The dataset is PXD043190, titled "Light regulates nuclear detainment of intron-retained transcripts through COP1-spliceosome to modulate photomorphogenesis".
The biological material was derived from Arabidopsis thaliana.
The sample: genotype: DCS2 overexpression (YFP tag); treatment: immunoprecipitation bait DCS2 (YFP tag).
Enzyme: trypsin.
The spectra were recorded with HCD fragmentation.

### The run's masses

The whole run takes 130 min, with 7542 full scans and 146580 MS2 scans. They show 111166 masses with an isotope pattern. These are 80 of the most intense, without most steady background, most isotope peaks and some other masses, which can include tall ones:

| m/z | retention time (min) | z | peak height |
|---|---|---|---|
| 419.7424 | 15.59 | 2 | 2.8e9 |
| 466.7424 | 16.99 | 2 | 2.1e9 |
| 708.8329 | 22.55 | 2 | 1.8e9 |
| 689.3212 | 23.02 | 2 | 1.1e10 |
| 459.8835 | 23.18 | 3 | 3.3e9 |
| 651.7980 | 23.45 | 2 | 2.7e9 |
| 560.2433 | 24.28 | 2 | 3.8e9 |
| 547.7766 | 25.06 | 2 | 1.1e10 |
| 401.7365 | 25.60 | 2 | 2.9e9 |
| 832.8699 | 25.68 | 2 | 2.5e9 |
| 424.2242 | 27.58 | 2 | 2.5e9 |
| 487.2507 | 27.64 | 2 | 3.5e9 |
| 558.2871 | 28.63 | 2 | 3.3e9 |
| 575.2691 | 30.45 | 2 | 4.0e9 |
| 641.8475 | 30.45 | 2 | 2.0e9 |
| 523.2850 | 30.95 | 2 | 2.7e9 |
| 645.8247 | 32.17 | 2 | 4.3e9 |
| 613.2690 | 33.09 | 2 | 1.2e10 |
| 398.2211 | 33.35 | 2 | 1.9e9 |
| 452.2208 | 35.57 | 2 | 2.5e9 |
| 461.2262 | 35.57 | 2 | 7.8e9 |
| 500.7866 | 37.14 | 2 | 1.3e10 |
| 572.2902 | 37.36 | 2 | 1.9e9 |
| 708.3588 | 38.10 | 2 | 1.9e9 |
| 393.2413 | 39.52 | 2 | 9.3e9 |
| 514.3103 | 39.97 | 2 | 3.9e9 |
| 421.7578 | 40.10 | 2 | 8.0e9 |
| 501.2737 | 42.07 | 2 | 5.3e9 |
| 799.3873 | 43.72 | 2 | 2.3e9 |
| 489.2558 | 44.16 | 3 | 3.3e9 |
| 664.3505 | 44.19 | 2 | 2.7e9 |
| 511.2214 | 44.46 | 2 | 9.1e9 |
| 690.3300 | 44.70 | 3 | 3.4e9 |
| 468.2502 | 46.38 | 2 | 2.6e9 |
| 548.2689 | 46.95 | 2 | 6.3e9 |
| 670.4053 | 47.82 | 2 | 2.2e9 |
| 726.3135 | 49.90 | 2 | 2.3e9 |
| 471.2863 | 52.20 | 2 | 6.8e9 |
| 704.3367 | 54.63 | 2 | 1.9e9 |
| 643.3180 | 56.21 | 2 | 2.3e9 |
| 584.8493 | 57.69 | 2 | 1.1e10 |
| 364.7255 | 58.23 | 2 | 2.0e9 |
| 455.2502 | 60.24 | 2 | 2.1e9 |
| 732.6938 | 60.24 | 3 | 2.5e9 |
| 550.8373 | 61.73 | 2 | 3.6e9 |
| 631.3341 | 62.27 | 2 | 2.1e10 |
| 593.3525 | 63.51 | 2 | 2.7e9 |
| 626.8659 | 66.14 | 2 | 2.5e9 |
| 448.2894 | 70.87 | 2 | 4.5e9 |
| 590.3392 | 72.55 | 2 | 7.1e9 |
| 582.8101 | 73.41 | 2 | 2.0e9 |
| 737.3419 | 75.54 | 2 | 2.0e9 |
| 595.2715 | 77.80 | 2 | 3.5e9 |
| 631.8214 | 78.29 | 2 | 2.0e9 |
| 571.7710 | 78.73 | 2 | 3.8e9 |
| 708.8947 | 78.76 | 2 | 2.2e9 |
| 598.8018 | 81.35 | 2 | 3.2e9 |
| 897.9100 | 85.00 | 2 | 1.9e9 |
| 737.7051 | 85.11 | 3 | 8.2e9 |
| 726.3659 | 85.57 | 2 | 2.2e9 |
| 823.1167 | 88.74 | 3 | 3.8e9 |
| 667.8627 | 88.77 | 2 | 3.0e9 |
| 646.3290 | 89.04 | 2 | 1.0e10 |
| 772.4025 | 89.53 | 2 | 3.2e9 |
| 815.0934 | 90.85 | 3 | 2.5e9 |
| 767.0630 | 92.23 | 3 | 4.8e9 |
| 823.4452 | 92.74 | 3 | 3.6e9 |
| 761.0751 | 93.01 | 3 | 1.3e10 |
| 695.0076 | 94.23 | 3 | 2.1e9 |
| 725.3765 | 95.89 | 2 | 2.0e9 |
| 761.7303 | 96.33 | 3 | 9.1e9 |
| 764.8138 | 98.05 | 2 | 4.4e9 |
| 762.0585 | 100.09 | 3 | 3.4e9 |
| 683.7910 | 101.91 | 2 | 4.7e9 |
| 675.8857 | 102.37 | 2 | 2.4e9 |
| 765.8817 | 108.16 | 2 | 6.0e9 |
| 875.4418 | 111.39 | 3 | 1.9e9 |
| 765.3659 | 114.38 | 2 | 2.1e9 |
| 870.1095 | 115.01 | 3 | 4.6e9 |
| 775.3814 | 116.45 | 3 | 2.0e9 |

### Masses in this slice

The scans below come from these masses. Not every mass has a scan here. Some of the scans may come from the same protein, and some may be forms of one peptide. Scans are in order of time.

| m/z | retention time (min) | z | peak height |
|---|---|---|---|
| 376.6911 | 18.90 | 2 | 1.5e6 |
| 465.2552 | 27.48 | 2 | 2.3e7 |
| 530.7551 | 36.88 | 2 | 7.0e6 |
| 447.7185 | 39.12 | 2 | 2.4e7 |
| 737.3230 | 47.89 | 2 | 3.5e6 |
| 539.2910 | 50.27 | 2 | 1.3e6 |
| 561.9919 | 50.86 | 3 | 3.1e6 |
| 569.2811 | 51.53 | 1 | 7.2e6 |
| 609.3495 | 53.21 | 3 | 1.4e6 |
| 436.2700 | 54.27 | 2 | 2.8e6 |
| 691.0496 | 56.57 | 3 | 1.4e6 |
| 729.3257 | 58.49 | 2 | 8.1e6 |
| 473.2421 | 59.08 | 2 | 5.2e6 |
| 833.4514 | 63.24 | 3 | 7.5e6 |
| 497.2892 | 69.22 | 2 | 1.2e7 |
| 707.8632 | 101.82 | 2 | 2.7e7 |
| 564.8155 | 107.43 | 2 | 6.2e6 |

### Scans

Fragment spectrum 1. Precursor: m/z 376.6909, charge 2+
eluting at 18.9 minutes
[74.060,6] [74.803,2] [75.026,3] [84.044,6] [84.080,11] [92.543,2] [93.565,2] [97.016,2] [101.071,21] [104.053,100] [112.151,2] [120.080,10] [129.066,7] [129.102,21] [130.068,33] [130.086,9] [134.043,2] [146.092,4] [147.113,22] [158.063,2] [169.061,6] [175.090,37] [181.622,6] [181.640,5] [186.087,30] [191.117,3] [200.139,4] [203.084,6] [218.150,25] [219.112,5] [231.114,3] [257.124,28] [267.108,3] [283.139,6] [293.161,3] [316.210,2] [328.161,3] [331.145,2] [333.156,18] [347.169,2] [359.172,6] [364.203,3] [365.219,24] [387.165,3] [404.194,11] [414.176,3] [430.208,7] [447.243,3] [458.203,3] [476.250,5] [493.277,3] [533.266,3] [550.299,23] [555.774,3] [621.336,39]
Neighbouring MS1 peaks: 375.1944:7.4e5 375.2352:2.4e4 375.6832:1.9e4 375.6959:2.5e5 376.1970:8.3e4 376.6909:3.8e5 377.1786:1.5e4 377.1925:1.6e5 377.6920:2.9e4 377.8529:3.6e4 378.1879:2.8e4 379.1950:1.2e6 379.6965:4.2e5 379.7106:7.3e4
Proposed peptide: MAGQFAK
Assignment confidence: 99%
Also possible: n/a
Labelled peaks:
104.053 → immonium M
621.336 → y6
175.090 → a2
186.087 → internal-GQ
257.124 → internal-AGQ
218.150 → y2
365.219 → y3
550.299 → y5
147.113 → y1
129.102 → y1-H2O
101.071 → immonium Q
333.156 → internal-GQF
404.194 → internal-AGQF
84.080 → immonium K-NH3
120.080 → immonium F
130.086 → y1-NH3
129.066 → internal-AG
203.084 → b2
84.044 → immonium Q-NH3
219.112 → internal-FA
476.250 → y4-NH3
200.139 → y2-H2O
191.117 → internal-FA-CO
493.277 → y4
347.169 → internal-QFA

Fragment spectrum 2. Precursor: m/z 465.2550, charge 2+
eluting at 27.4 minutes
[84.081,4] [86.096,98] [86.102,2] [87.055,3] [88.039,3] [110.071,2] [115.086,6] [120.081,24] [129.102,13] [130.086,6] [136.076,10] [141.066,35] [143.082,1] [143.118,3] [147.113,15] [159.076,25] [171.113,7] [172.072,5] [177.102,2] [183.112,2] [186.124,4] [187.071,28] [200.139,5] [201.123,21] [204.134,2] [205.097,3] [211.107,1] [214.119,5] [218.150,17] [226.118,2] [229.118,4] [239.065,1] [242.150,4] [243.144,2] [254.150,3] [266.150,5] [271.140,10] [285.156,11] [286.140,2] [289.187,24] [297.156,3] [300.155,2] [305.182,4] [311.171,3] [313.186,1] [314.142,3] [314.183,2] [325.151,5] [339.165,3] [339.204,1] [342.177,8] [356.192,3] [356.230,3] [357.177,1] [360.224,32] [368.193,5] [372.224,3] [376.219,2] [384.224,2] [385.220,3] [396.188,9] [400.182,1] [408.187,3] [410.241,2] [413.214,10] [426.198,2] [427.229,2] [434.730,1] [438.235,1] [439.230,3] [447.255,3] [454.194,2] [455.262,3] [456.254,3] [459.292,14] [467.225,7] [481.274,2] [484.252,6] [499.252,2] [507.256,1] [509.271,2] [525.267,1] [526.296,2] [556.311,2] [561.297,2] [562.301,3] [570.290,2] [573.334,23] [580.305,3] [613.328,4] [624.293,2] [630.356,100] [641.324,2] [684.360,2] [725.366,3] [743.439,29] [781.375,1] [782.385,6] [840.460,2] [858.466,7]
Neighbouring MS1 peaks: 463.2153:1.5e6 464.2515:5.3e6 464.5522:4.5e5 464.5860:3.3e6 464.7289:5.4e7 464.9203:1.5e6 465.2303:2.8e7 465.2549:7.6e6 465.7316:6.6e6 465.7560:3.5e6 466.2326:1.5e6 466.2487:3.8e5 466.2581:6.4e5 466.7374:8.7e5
Proposed peptide: ADLGNVAAAK
Assignment confidence: 99%
Also possible: n/a
Labelled peaks:
630.356 → y7
86.096 → immonium L/I
360.224 → y4
743.439 → y8
187.071 → b2
159.076 → a2
289.187 → y3
573.334 → y6
201.123 → y2-NH3
218.150 → y2
147.113 → y1
459.292 → y5
129.102 → y1-H2O
285.156 → internal-LGN
271.140 → internal-GNV
342.177 → internal-GNVA
858.466 → y9
171.113 → internal-LG
115.086 → internal-AA-CO
130.086 → y1-NH3
200.139 → y2-H2O
172.072 → internal-GN
214.119 → internal-NV
84.081 → immonium K-NH3
613.328 → y7-NH3
242.150 → internal-VAA
186.124 → internal-NV-CO
229.118 → internal-DL
143.118 → internal-LG-CO
372.224 → y8 2+
356.192 → internal-NVAA
456.254 → precursor-H2O 2+
339.165 → b4-H2O
87.055 → immonium N
88.039 → immonium D
641.324 → b7
454.194 → b5-NH3
286.140 → internal-DLG
840.460 → y9-H2O
556.311 → y6-NH3
384.224 → internal-LGNV
570.290 → b6
300.155 → b3
624.293 → b7-NH3
400.182 → internal-DLGN
143.082 → internal-AA
313.186 → internal-VAAA
357.177 → b4
Likely co-fragmented peptide: FGYNAATGK, charge 2, m/z 464.73; its peaks: y2 204.134, b2 205.097, y3 305.182, y4 376.219, y5 447.255, y6 561.297

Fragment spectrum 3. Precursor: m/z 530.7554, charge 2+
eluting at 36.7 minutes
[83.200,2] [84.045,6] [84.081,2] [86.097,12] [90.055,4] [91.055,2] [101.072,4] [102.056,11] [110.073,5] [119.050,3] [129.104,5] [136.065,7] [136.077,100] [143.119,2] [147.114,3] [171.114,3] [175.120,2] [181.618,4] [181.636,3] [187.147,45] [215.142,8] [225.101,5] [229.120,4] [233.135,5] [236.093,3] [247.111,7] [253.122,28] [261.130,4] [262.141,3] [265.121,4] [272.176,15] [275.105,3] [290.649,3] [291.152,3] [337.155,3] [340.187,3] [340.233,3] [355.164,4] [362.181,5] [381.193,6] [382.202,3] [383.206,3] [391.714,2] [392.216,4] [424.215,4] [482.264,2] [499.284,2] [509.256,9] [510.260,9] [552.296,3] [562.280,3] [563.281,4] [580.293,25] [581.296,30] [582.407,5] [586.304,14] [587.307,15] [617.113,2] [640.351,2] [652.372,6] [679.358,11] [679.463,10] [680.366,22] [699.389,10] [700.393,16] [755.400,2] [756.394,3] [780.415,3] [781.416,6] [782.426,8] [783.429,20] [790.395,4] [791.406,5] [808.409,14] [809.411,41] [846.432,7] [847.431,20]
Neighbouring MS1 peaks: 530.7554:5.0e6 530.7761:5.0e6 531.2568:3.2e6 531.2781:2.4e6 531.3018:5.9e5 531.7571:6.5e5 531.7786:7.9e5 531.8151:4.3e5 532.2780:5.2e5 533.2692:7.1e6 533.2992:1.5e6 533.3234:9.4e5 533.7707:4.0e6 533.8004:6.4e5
Proposed peptide: HSGVGAAVEYA
Assignment confidence: 99%
Also possible: n/a
Labelled peaks:
136.077 → immonium Y
253.122 → y2
580.293 → b7
808.409 → b9
679.358 → b8
102.056 → immonium E
509.256 → b6
381.193 → b4
84.045 → immonium E-H2O
225.101 → b2
110.073 → immonium H
790.395 → b9-H2O
90.055 → y1
552.296 → a7
290.649 → b7 2+
340.187 → b8 2+
562.280 → b7-H2O
780.415 → a9

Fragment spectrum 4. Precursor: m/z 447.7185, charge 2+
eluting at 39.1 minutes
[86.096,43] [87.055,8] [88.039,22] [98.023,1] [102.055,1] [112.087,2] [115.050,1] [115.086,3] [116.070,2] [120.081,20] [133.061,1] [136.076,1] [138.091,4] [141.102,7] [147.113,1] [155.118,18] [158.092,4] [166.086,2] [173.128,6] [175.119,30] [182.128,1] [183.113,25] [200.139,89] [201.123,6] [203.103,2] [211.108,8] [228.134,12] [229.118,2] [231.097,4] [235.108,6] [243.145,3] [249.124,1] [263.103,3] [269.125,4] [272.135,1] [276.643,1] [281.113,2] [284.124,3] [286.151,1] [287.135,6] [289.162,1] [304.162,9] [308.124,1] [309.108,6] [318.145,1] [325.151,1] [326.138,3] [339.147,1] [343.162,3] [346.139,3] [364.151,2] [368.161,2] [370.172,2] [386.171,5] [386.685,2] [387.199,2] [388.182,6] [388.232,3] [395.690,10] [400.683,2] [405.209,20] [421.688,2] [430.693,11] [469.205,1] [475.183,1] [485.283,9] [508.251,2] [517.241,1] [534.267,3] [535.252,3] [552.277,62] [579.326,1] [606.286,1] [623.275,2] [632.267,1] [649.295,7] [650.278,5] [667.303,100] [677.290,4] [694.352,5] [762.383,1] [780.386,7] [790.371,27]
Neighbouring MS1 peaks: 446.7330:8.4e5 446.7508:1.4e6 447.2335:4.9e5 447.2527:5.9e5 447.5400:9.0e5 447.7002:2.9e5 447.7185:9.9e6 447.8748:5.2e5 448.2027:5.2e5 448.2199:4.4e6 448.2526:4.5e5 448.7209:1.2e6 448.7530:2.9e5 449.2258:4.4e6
Proposed peptide: NLDFTER
Assignment confidence: 99%
Also possible: n/a
Labelled peaks:
667.303 → y5
200.139 → a2
552.277 → y4
86.096 → immonium L/I
175.119 → y1
88.039 → immonium D
120.081 → immonium F
405.209 → y3
228.134 → b2
304.162 → y2
87.055 → a1
211.108 → b2-NH3
649.295 → y5-H2O
780.386 → y6
287.135 → y2-NH3
201.123 → internal-LD-CO
388.182 → y3-NH3
235.108 → internal-DF-CO
650.278 → y5-NH3
231.097 → internal-TE
158.092 → y1-NH3
263.103 → internal-DF
534.267 → y4-H2O
535.252 → y4-NH3
326.138 → b3-NH3
346.139 → internal-DFT-H2O
343.162 → b3
229.118 → internal-LD
364.151 → internal-DFT
112.087 → immonium R-NH3
387.199 → y3-H2O
203.103 → internal-TE-CO
325.151 → b3-H2O
286.151 → y2-H2O
762.383 → y6-H2O
249.124 → internal-FT
102.055 → immonium E
276.643 → y4 2+

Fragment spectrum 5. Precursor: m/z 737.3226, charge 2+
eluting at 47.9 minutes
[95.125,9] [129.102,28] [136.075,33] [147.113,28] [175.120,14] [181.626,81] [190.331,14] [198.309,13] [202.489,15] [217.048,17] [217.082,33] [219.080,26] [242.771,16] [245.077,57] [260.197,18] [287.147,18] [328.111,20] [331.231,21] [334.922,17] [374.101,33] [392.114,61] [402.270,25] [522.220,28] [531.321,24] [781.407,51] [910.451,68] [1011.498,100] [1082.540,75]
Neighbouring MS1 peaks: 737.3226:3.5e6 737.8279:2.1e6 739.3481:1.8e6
Proposed peptide: DEM[Oxidation]ATESYEAAIK
Assignment confidence: 99%
Also possible: n/a
Labelled peaks:
1011.498 → y9
1082.540 → y10
910.451 → y8
392.114 → b3
245.077 → b2
781.407 → y7
217.082 → a2
374.101 → b3-H2O
136.075 → immonium Y
129.102 → y1-H2O
147.113 → y1
219.080 → internal-M[Oxidation]A
402.270 → y4
531.321 → y5
331.231 → y3
328.111 → b3-CH4SO
260.197 → y2

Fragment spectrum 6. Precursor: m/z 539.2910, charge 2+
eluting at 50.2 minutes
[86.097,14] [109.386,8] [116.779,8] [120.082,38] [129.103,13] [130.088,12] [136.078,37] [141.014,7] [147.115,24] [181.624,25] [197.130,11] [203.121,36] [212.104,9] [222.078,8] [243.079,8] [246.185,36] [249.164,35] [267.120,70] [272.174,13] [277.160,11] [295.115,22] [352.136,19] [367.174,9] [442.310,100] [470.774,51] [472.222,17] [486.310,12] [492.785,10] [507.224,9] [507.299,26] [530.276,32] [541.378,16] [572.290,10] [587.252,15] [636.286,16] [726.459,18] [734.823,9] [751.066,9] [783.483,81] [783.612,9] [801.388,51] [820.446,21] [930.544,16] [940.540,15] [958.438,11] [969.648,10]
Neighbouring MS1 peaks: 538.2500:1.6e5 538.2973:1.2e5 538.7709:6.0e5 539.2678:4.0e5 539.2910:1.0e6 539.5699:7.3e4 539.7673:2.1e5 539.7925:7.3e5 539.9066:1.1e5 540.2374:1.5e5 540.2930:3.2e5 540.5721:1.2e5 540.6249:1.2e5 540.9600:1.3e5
Proposed peptide: M[Oxidation]FGGQVPVVK
Assignment confidence: 99%
Also possible: n/a
Labelled peaks:
442.310 → y4
783.483 → y8
267.120 → a2
120.082 → immonium F
246.185 → y2
507.299 → precursor-CH4SO 2+
147.115 → y1
295.115 → b2
352.136 → b3
726.459 → y7
541.378 → y5
636.286 → b6
129.103 → y1-H2O
130.088 → y1-NH3
197.130 → internal-VP
572.290 → b6-CH4SO

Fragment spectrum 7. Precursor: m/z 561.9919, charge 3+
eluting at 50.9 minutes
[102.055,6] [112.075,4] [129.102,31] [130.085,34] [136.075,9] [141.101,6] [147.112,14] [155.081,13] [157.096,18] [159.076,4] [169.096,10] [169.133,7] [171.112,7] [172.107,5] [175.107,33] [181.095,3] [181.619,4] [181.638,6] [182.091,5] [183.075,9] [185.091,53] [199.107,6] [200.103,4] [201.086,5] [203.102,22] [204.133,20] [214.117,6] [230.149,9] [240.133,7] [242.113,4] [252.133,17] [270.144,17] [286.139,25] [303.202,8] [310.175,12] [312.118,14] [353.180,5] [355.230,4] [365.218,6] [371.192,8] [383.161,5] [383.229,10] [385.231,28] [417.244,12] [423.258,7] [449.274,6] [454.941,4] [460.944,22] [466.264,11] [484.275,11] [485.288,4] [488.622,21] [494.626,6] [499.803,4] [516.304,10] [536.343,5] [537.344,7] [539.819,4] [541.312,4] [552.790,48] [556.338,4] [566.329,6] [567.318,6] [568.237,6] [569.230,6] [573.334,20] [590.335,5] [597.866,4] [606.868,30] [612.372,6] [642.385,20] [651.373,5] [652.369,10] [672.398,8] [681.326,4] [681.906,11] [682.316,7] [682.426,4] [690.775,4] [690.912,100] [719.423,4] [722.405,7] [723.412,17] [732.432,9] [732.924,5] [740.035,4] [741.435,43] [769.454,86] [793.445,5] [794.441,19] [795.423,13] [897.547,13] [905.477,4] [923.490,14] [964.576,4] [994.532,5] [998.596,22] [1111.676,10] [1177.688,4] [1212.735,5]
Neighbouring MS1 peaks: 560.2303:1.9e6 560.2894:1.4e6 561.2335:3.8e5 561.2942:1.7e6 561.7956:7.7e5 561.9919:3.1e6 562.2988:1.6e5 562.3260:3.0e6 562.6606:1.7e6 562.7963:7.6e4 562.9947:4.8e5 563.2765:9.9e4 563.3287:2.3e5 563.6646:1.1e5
Proposed peptide: TTTPATLTKPVGVNVGK
Assignment confidence: 99%
Also possible: n/a
Labelled peaks:
690.912 → y14 2+
769.454 → y8
185.091 → b2-H2O
741.435 → y15 2+
130.085 → y1-NH3
175.107 → a2
129.102 → y1-H2O
606.868 → y12 2+
385.231 → y8 2+
286.139 → b3-H2O
460.944 → y14 3+
998.596 → y10
203.102 → b2
573.334 → y6
642.385 → y13 2+
204.133 → y2
157.096 → internal-VG
270.144 → internal-TPA
252.133 → internal-TPA-H2O
147.112 → y1
897.547 → y9
417.244 → y4
484.275 → internal-PATLT
681.906 → y14-H2O 2+
383.229 → internal-PATL
1111.676 → y11
169.096 → internal-PA
230.149 → internal-TK
732.432 → y15-H2O 2+
303.202 → y3
371.192 → internal-TTPA
672.398 → y7
171.112 → internal-TP-CO
214.117 → internal-VN
141.101 → internal-PA-CO
494.626 → y15 3+
199.107 → internal-TP
612.372 → internal-PATLTK
566.329 → internal-PVGVNV
449.274 → y9 2+
1212.735 → y12
732.924 → y15-NH3 2+
499.803 → y10 2+
597.866 → y12-H2O 2+
556.338 → y11 2+
181.095 → internal-TP-H2O

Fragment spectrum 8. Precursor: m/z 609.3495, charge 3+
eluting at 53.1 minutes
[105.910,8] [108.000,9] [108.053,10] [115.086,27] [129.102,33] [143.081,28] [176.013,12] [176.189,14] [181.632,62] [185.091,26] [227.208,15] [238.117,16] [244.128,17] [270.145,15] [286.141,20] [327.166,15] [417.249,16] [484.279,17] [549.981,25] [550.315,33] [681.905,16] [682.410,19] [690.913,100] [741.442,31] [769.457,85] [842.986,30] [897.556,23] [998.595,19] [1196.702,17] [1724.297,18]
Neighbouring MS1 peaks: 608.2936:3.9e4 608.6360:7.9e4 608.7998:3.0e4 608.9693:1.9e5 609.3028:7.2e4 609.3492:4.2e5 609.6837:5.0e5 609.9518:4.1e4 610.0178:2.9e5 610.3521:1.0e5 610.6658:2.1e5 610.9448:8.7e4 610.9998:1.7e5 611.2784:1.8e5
Against scan 7, this peptide measures about 142.07 Da heavier. The peaks in common include that scan's y4, y8, y9, y10, y14 2+ and y15 2+.
Proposed peptide: AATTTPATLTKPVGVNVGK
Assignment confidence: 90%
Also possible: n/a
Labelled peaks:
690.913 → y14 2+
769.457 → y8
129.102 → y1-H2O
741.442 → y15 2+
143.081 → b2
115.086 → a2
897.556 → y9
998.595 → y10
682.410 → y14-NH3 2+
244.128 → b3
484.279 → internal-PATLT
417.249 → y4
681.905 → y14-H2O 2+
270.145 → internal-TPA
327.166 → b4-H2O

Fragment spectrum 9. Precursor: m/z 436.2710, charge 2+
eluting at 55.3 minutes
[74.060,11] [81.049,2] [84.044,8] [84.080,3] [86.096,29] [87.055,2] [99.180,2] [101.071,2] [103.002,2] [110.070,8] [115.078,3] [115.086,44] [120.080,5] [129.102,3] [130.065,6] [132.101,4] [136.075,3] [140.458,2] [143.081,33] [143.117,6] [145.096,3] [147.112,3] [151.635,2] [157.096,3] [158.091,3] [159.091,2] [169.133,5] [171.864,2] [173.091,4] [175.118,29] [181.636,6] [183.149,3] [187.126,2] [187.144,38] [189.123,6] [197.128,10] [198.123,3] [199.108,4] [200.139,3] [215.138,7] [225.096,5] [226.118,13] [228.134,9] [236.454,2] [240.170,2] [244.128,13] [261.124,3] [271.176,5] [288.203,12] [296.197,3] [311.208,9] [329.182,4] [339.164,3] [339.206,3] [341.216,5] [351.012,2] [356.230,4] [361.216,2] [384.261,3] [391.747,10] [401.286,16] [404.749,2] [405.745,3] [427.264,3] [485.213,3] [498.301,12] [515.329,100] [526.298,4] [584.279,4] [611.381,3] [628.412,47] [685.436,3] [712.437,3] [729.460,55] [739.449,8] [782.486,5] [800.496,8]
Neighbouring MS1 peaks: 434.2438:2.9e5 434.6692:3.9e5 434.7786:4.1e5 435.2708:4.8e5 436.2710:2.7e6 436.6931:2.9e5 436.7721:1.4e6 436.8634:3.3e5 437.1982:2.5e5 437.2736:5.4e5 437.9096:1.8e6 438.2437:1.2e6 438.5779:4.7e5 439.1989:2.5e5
Proposed peptide: AATLNLLR
Assignment confidence: 99%
Also possible: n/a
Labelled peaks:
515.329 → y4
729.460 → y6
628.412 → y5
115.086 → a2
187.144 → internal-TL-CO
143.081 → b2
175.118 → y1
86.096 → immonium L/I
401.286 → y3
244.128 → b3
226.118 → b3-H2O
288.203 → y2
498.301 → y4-NH3
74.060 → immonium T
197.128 → internal-TL-H2O
391.747 → y7-H2O 2+
228.134 → internal-LN
800.496 → y7
215.138 → internal-TL
271.176 → y2-NH3
341.216 → internal-LNL
782.486 → y7-H2O
356.230 → y6-H2O 2+
329.182 → internal-TLN
173.091 → internal-AT
158.091 → y1-NH3
427.264 → precursor-H2O 2+
200.139 → internal-LN-CO
384.261 → y3-NH3
611.381 → y5-NH3
712.437 → y6-NH3
145.096 → internal-AT-CO
339.206 → b4-H2O
87.055 → immonium N

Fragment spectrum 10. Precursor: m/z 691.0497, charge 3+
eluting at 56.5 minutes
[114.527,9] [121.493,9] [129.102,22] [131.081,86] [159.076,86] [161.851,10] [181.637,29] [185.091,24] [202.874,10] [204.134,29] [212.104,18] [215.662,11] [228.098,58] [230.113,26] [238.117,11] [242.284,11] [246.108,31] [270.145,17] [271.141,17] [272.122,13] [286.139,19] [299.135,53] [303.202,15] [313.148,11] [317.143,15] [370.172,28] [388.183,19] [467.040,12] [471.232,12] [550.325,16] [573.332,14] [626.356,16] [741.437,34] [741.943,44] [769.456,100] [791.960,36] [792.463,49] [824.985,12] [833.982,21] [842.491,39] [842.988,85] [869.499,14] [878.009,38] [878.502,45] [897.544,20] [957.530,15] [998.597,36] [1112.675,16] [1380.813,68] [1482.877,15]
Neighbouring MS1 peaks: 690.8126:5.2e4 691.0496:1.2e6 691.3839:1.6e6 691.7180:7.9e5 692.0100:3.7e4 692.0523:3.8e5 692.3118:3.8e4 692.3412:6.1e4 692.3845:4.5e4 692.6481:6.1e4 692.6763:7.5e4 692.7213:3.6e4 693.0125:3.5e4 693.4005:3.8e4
Relative to scan 8, the neutral mass is about 245.10 Da heavier. Shared peaks include scan 8's y8, y9, y10 and y15 2+. Moved by the same mass: scan 8's b2 to 388.183 (b5 here).
Proposed peptide: SASAATTTPATLTKPVGVNVGK
Assignment confidence: 99%
Also possible: n/a
Labelled peaks:
769.456 → y8
159.076 → b2
131.081 → a2
1380.813 → y14
228.098 → b3-H2O
299.135 → b4-H2O
792.463 → y16 2+ isotope
741.943 → y15 2+ isotope
842.491 → y17 2+
878.009 → y18 2+
998.597 → y10
791.960 → y16 2+
741.437 → y15 2+
246.108 → b3
204.134 → y2
370.172 → b5-H2O
230.113 → internal-ASA
129.102 → y1-H2O
897.544 → y9
388.183 → b5
212.104 → internal-ASA-H2O
270.145 → internal-TPA
271.141 → internal-GVN
317.143 → b4
303.202 → y3
573.332 → y6
869.499 → y18-NH3 2+

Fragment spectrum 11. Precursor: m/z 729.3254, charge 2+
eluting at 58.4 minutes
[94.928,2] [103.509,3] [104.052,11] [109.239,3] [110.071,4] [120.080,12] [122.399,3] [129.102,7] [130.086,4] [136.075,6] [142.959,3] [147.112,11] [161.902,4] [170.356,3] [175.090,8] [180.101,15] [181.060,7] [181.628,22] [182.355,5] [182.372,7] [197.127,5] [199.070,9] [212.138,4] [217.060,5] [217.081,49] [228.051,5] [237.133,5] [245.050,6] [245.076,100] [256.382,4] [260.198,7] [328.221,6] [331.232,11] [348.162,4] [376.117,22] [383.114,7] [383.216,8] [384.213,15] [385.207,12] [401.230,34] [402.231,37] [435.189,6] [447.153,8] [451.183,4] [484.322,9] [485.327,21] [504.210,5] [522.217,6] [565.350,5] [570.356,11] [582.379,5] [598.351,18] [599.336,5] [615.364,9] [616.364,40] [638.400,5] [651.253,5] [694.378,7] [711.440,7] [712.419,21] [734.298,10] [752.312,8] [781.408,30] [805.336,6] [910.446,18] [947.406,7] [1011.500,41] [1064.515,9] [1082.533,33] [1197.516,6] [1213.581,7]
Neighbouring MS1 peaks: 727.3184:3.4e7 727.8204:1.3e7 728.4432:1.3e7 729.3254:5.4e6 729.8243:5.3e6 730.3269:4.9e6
Compared with scan 5, the neutral mass is about 15.99 Da lighter. The peaks in common include scan 5's b2, y1, y2, y3, y7, y8, y9 and y10. Shifted by that mass: scan 5's b3 to 376.117.
Proposed peptide: DEMATESYEAAIK
Assignment confidence: 99%
Also possible: n/a
Labelled peaks:
245.076 → b2
217.081 → a2
1011.500 → y9
1082.533 → y10
781.408 → y7
376.117 → b3
910.446 → y8
385.207 → internal-EAAI
147.112 → y1
104.052 → immonium M
331.232 → y3
1064.515 → y10-H2O
447.153 → b4
694.378 → y6
1213.581 → y11
260.198 → y2
129.102 → y1-H2O
136.075 → immonium Y
435.189 → internal-YEAA
451.183 → internal-SYEA
130.086 → y1-NH3

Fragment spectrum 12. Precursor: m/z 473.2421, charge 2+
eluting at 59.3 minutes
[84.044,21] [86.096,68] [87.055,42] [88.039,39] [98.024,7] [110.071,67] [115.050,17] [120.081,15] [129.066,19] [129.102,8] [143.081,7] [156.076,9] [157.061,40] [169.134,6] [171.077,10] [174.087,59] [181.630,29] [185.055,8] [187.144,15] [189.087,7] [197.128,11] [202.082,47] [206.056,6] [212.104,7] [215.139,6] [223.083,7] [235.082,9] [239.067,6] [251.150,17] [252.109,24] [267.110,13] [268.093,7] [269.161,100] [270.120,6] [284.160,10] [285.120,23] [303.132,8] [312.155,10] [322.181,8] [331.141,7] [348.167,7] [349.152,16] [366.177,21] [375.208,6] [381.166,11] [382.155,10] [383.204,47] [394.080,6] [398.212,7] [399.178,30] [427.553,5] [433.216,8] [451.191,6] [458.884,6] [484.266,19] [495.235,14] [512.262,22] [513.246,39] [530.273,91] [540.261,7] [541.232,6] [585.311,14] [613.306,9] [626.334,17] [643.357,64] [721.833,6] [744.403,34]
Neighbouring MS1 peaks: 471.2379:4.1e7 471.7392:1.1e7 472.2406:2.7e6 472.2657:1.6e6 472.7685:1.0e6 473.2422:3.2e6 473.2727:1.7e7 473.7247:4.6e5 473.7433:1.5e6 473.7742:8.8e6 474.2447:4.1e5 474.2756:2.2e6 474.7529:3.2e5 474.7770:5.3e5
Proposed peptide: NSTLFNHL
Assignment confidence: 98%
Also possible: n/a
Labelled peaks:
269.161 → y2
530.273 → y4
86.096 → immonium L/I
110.071 → immonium H
643.357 → y5
174.087 → a2
202.082 → b2
383.204 → y3
87.055 → a1
513.246 → y4-NH3
744.403 → y6
399.178 → internal-FNH
252.109 → internal-NH
285.120 → b3-H2O
512.262 → y4-H2O
366.177 → y3-NH3
626.334 → y5-NH3
251.150 → y2-H2O
120.081 → immonium F
187.144 → internal-TL-CO
197.128 → internal-TL-H2O
171.077 → internal-ST-H2O
185.055 → b2-NH3
322.181 → y5 2+
303.132 → b3
189.087 → internal-ST
215.139 → internal-TL

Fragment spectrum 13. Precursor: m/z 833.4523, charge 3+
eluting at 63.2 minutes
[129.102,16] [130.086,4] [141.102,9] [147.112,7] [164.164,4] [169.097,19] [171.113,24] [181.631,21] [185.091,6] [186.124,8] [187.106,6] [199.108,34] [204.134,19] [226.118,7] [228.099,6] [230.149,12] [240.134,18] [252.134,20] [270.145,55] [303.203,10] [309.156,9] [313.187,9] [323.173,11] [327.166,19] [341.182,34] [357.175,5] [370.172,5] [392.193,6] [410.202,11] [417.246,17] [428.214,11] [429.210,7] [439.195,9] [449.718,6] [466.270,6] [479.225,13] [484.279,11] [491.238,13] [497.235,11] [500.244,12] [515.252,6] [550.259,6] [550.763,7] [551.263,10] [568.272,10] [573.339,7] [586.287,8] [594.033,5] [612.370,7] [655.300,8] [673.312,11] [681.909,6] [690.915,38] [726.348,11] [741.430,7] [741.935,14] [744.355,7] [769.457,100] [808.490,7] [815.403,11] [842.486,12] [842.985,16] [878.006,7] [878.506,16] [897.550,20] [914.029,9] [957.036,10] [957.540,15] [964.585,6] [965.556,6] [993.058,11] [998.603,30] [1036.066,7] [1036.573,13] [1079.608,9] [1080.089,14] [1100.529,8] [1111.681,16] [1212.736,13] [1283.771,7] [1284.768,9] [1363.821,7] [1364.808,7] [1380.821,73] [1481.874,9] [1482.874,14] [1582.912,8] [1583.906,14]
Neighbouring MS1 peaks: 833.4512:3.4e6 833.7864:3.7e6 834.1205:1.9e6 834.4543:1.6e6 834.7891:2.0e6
Against scan 10, this peptide measures about 427.21 Da heavier. The peaks in common include that scan's y6, y8, y9, y10, y14, y15 2+, y17 2+ and y18 2+. Shifted by that mass: that scan's b2 to 586.287 (b7 here), b3 to 673.312 (b8 here), b4 to 744.355 (b9 here), b5 to 815.403 (b10 here).
Proposed peptide: TPAASSASAATTTPATLTKPVGVNVGK
Assignment confidence: 99%
Also possible: n/a
Labelled peaks:
769.457 → y8
1380.821 → y14
270.145 → b3
690.915 → y14 2+
341.182 → b4
199.108 → b2
998.603 → y10
171.113 → a2
897.550 → y9
252.134 → b3-H2O
169.097 → internal-PA
204.134 → y2
327.166 → internal-PAAS
240.134 → internal-PAA
417.246 → y4
129.102 → y1-H2O
842.985 → y17 2+ isotope
1111.681 → y11
957.540 → y20 2+ isotope
1482.874 → y15 isotope
1583.906 → y16 isotope
1036.573 → y22 2+ isotope
1212.736 → y12
842.486 → y17 2+
230.149 → internal-TK
428.214 → b5
673.312 → b8
410.202 → b5-H2O
726.348 → b9-H2O
484.279 → internal-PATLT
815.403 → b10
497.235 → b6-H2O
323.173 → b4-H2O
303.203 → y3
957.036 → y20 2+
568.272 → b7-H2O
1481.874 → y15
1284.768 → y13 isotope
141.102 → internal-PA-CO
313.187 → a4
1079.608 → y23 2+
186.124 → y2-H2O
1100.529 → b13-H2O
586.287 → b7
655.300 → b8-H2O
1582.912 → y16
744.355 → b9
612.370 → internal-PATLTK
878.006 → y18 2+
741.430 → y15 2+
1363.821 → y14-NH3
1036.066 → y22 2+
147.112 → y1
1283.771 → y13
573.339 → y6
515.252 → b6
681.909 → y14-H2O 2+
187.106 → y2-NH3
130.086 → y1-NH3

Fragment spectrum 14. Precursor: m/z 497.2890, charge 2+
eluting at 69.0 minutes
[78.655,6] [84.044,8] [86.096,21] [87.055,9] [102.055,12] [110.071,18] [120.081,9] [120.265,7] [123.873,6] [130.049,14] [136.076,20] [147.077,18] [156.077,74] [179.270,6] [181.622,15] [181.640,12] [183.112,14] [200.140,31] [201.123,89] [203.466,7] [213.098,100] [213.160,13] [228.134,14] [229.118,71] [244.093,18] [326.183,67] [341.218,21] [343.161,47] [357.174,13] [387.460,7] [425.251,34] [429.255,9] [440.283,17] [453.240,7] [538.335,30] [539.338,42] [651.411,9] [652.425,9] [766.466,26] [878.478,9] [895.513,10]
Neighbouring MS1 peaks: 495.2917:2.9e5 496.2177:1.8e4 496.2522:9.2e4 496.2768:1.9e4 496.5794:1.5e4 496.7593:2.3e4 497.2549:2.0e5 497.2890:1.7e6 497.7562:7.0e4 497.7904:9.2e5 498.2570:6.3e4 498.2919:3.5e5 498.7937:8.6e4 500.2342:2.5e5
Proposed peptide: VENILVIGH
Assignment confidence: 99%
Also possible: n/a
Labelled peaks:
213.098 → y2
201.123 → a2
156.077 → y1
229.118 → b2
326.183 → y3
343.161 → b3
425.251 → y4
200.140 → internal-NI-CO
538.335 → y5
341.218 → internal-NIL
86.096 → immonium L/I
110.071 → immonium H
244.093 → internal-EN
228.134 → internal-NI
357.174 → internal-ENI
213.160 → internal-LV
102.055 → immonium E
87.055 → immonium N
84.044 → immonium E-H2O

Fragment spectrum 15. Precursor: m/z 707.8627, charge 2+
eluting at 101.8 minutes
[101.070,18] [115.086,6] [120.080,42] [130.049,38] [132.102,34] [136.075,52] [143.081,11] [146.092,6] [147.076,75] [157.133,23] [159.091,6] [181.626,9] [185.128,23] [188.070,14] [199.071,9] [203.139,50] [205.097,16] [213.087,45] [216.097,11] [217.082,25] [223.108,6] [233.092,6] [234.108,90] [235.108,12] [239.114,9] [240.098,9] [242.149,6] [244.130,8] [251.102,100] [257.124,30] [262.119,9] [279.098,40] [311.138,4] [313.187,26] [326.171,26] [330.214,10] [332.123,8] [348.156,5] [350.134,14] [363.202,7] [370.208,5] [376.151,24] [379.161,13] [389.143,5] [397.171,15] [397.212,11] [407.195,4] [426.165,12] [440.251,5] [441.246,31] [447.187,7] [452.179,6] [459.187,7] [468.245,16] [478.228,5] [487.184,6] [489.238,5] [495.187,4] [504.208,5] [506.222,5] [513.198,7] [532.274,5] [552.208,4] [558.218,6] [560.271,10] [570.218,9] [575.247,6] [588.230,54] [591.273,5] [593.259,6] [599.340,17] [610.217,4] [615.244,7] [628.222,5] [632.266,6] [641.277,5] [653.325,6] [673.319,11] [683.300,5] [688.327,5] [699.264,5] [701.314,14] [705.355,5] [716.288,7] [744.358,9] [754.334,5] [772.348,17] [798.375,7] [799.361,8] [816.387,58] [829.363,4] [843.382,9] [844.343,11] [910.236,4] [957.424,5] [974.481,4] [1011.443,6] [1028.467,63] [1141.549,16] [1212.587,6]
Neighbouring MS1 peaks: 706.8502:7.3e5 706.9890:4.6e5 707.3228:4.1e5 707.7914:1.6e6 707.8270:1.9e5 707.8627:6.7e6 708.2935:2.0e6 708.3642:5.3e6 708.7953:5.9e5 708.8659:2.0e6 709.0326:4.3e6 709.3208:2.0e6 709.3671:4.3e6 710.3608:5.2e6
Proposed peptide: ALQQPDYPDLAAL
Assignment confidence: 99%
Also possible: n/a
Labelled peaks:
1028.467 → b9
816.387 → b7
588.230 → internal-PDYPD
136.075 → immonium Y
203.139 → y2
132.102 → y1
441.246 → b4
326.171 → internal-PDL
313.187 → b3
376.151 → internal-PDY
157.133 → a2
185.128 → b2
101.070 → immonium Q
599.340 → y6
468.245 → internal-PDLAA
1141.549 → b10
701.314 → internal-PDYPDL
799.361 → b7-NH3
798.375 → b7-H2O
1011.443 → b9-NH3
1212.587 → b11
653.325 → b6
370.208 → internal-LQQ
504.208 → internal-QPDY
974.481 → y9

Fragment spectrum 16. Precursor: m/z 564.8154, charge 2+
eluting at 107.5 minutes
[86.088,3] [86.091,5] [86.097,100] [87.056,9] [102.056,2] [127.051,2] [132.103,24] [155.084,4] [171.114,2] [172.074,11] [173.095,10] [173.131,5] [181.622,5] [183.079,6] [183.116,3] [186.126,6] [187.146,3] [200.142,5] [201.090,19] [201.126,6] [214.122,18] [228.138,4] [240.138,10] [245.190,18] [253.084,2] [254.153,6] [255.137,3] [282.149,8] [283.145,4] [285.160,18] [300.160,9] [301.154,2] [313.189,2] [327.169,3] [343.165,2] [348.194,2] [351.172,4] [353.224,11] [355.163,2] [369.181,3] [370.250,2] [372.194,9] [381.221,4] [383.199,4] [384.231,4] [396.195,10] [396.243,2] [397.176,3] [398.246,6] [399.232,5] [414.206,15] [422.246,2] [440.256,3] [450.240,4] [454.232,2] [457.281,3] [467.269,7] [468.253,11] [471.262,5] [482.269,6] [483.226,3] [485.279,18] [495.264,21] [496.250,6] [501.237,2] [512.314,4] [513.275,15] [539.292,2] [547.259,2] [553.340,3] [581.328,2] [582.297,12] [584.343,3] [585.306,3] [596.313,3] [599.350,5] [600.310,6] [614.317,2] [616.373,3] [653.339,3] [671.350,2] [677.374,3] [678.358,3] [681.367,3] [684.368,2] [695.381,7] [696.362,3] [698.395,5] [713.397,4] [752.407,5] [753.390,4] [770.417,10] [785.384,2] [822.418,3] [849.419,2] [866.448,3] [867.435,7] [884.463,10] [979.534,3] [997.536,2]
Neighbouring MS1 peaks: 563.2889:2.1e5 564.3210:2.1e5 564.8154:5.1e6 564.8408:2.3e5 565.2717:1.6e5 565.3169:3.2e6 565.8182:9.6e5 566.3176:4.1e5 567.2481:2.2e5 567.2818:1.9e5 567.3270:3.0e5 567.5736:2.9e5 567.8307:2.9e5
Proposed peptide: EAVNVSLGNLL
Assignment confidence: 99%
Also possible: n/a
Labelled peaks:
86.097 → immonium L/I
132.103 → y1
495.264 → b5-H2O
201.090 → b2
214.122 → internal-VN
285.160 → internal-AVN
245.190 → y2
485.279 → a5
513.275 → b5
414.206 → b4
582.297 → b6-H2O
172.074 → internal-GN
396.195 → b4-H2O
884.463 → b9
770.417 → b8
173.095 → a2
372.194 → internal-SLGN
87.056 → immonium N
300.160 → b3
282.149 → b3-H2O
695.381 → b7-H2O
867.435 → b9-NH3
600.310 → b6
201.126 → internal-SL
183.079 → b2-H2O
496.250 → b5-NH3
398.246 → y4-H2O
186.126 → internal-VN-CO
752.407 → b8-H2O
173.131 → internal-SL-CO
599.350 → y6-NH3
200.142 → internal-NL-CO
399.232 → y4-NH3
283.145 → internal-NVS-H2O
713.397 → b7
228.138 → internal-NL
384.231 → internal-AVNV
512.314 → y5-NH3
753.390 → b8-NH3
866.448 → b9-H2O
397.176 → b4-NH3
183.116 → internal-SL-H2O
696.362 → b7-NH3
979.534 → b10-H2O
616.373 → y6
997.536 → b10
301.154 → internal-NVS
102.056 → a1
171.114 → internal-AV

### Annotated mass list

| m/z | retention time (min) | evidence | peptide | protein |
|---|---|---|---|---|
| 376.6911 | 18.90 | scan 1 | MAGQFAK | Phospho-2-dehydro-3-deoxyheptonate aldolase (Q9SK84) (or a close relative) |
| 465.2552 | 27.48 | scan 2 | ADLGNVAAAK | BCA4 |
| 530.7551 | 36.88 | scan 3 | HSGVGAAVEYA | BCA4 |
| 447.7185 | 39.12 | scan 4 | NLDFTER | Phospho-2-dehydro-3-deoxyheptonate aldolase (Q9SK84) |
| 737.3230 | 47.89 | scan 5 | DEM[Oxidation]ATESYEAAIK | BCA4 |
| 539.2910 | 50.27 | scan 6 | M[Oxidation]FGGQVPVVK | Phospho-2-dehydro-3-deoxyheptonate aldolase (Q9SK84) |
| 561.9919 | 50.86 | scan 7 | TTTPATLTKPVGVNVGK | Phospho-2-dehydro-3-deoxyheptonate aldolase (Q9SK84) |
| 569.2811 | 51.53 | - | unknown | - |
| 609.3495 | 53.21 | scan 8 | AATTTPATLTKPVGVNVGK | Phospho-2-dehydro-3-deoxyheptonate aldolase (Q9SK84) |
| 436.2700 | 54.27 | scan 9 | AATLNLLR | Phospho-2-dehydro-3-deoxyheptonate aldolase (Q9SK84) |
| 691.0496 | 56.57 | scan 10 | SASAATTTPATLTKPVGVNVGK | Phospho-2-dehydro-3-deoxyheptonate aldolase (Q9SK84) |
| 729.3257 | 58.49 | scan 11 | DEMATESYEAAIK | BCA4 |
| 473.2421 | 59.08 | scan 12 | NSTLFNHL | BCA4 |
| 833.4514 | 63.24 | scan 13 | TPAASSASAATTTPATLTKPVGVNVGK | Phospho-2-dehydro-3-deoxyheptonate aldolase (Q9SK84) |
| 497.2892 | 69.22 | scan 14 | VENILVIGH | BCA4 (or a close relative) |
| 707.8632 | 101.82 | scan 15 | ALQQPDYPDLAAL | Phospho-2-dehydro-3-deoxyheptonate aldolase (Q9SK84) |
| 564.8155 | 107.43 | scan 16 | EAVNVSLGNLL | BCA4 (or a close relative) |

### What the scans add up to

- Scans 1, 4, 6, 7, 8, 9, 10, 13 and 15: 9 peptides of Phospho-2-dehydro-3-deoxyheptonate aldolase (At1g22410, Q9SK84). These scans cover residues 46-72, 85-97, 166-175, 179-185, 232-239 and 256-262 of its 527 residues. 1 of the peptides could also come from a close relative.
- Scans 2, 3, 5, 11, 12, 14 and 16: 6 peptides of Beta carbonic anhydrase 4 (BCA4, Q94CE4). These scans cover residues 21-33, 43-52, 89-96, 145-155, 161-169 and 226-236 of its 280 residues. 2 of the peptides could also come from a close relative.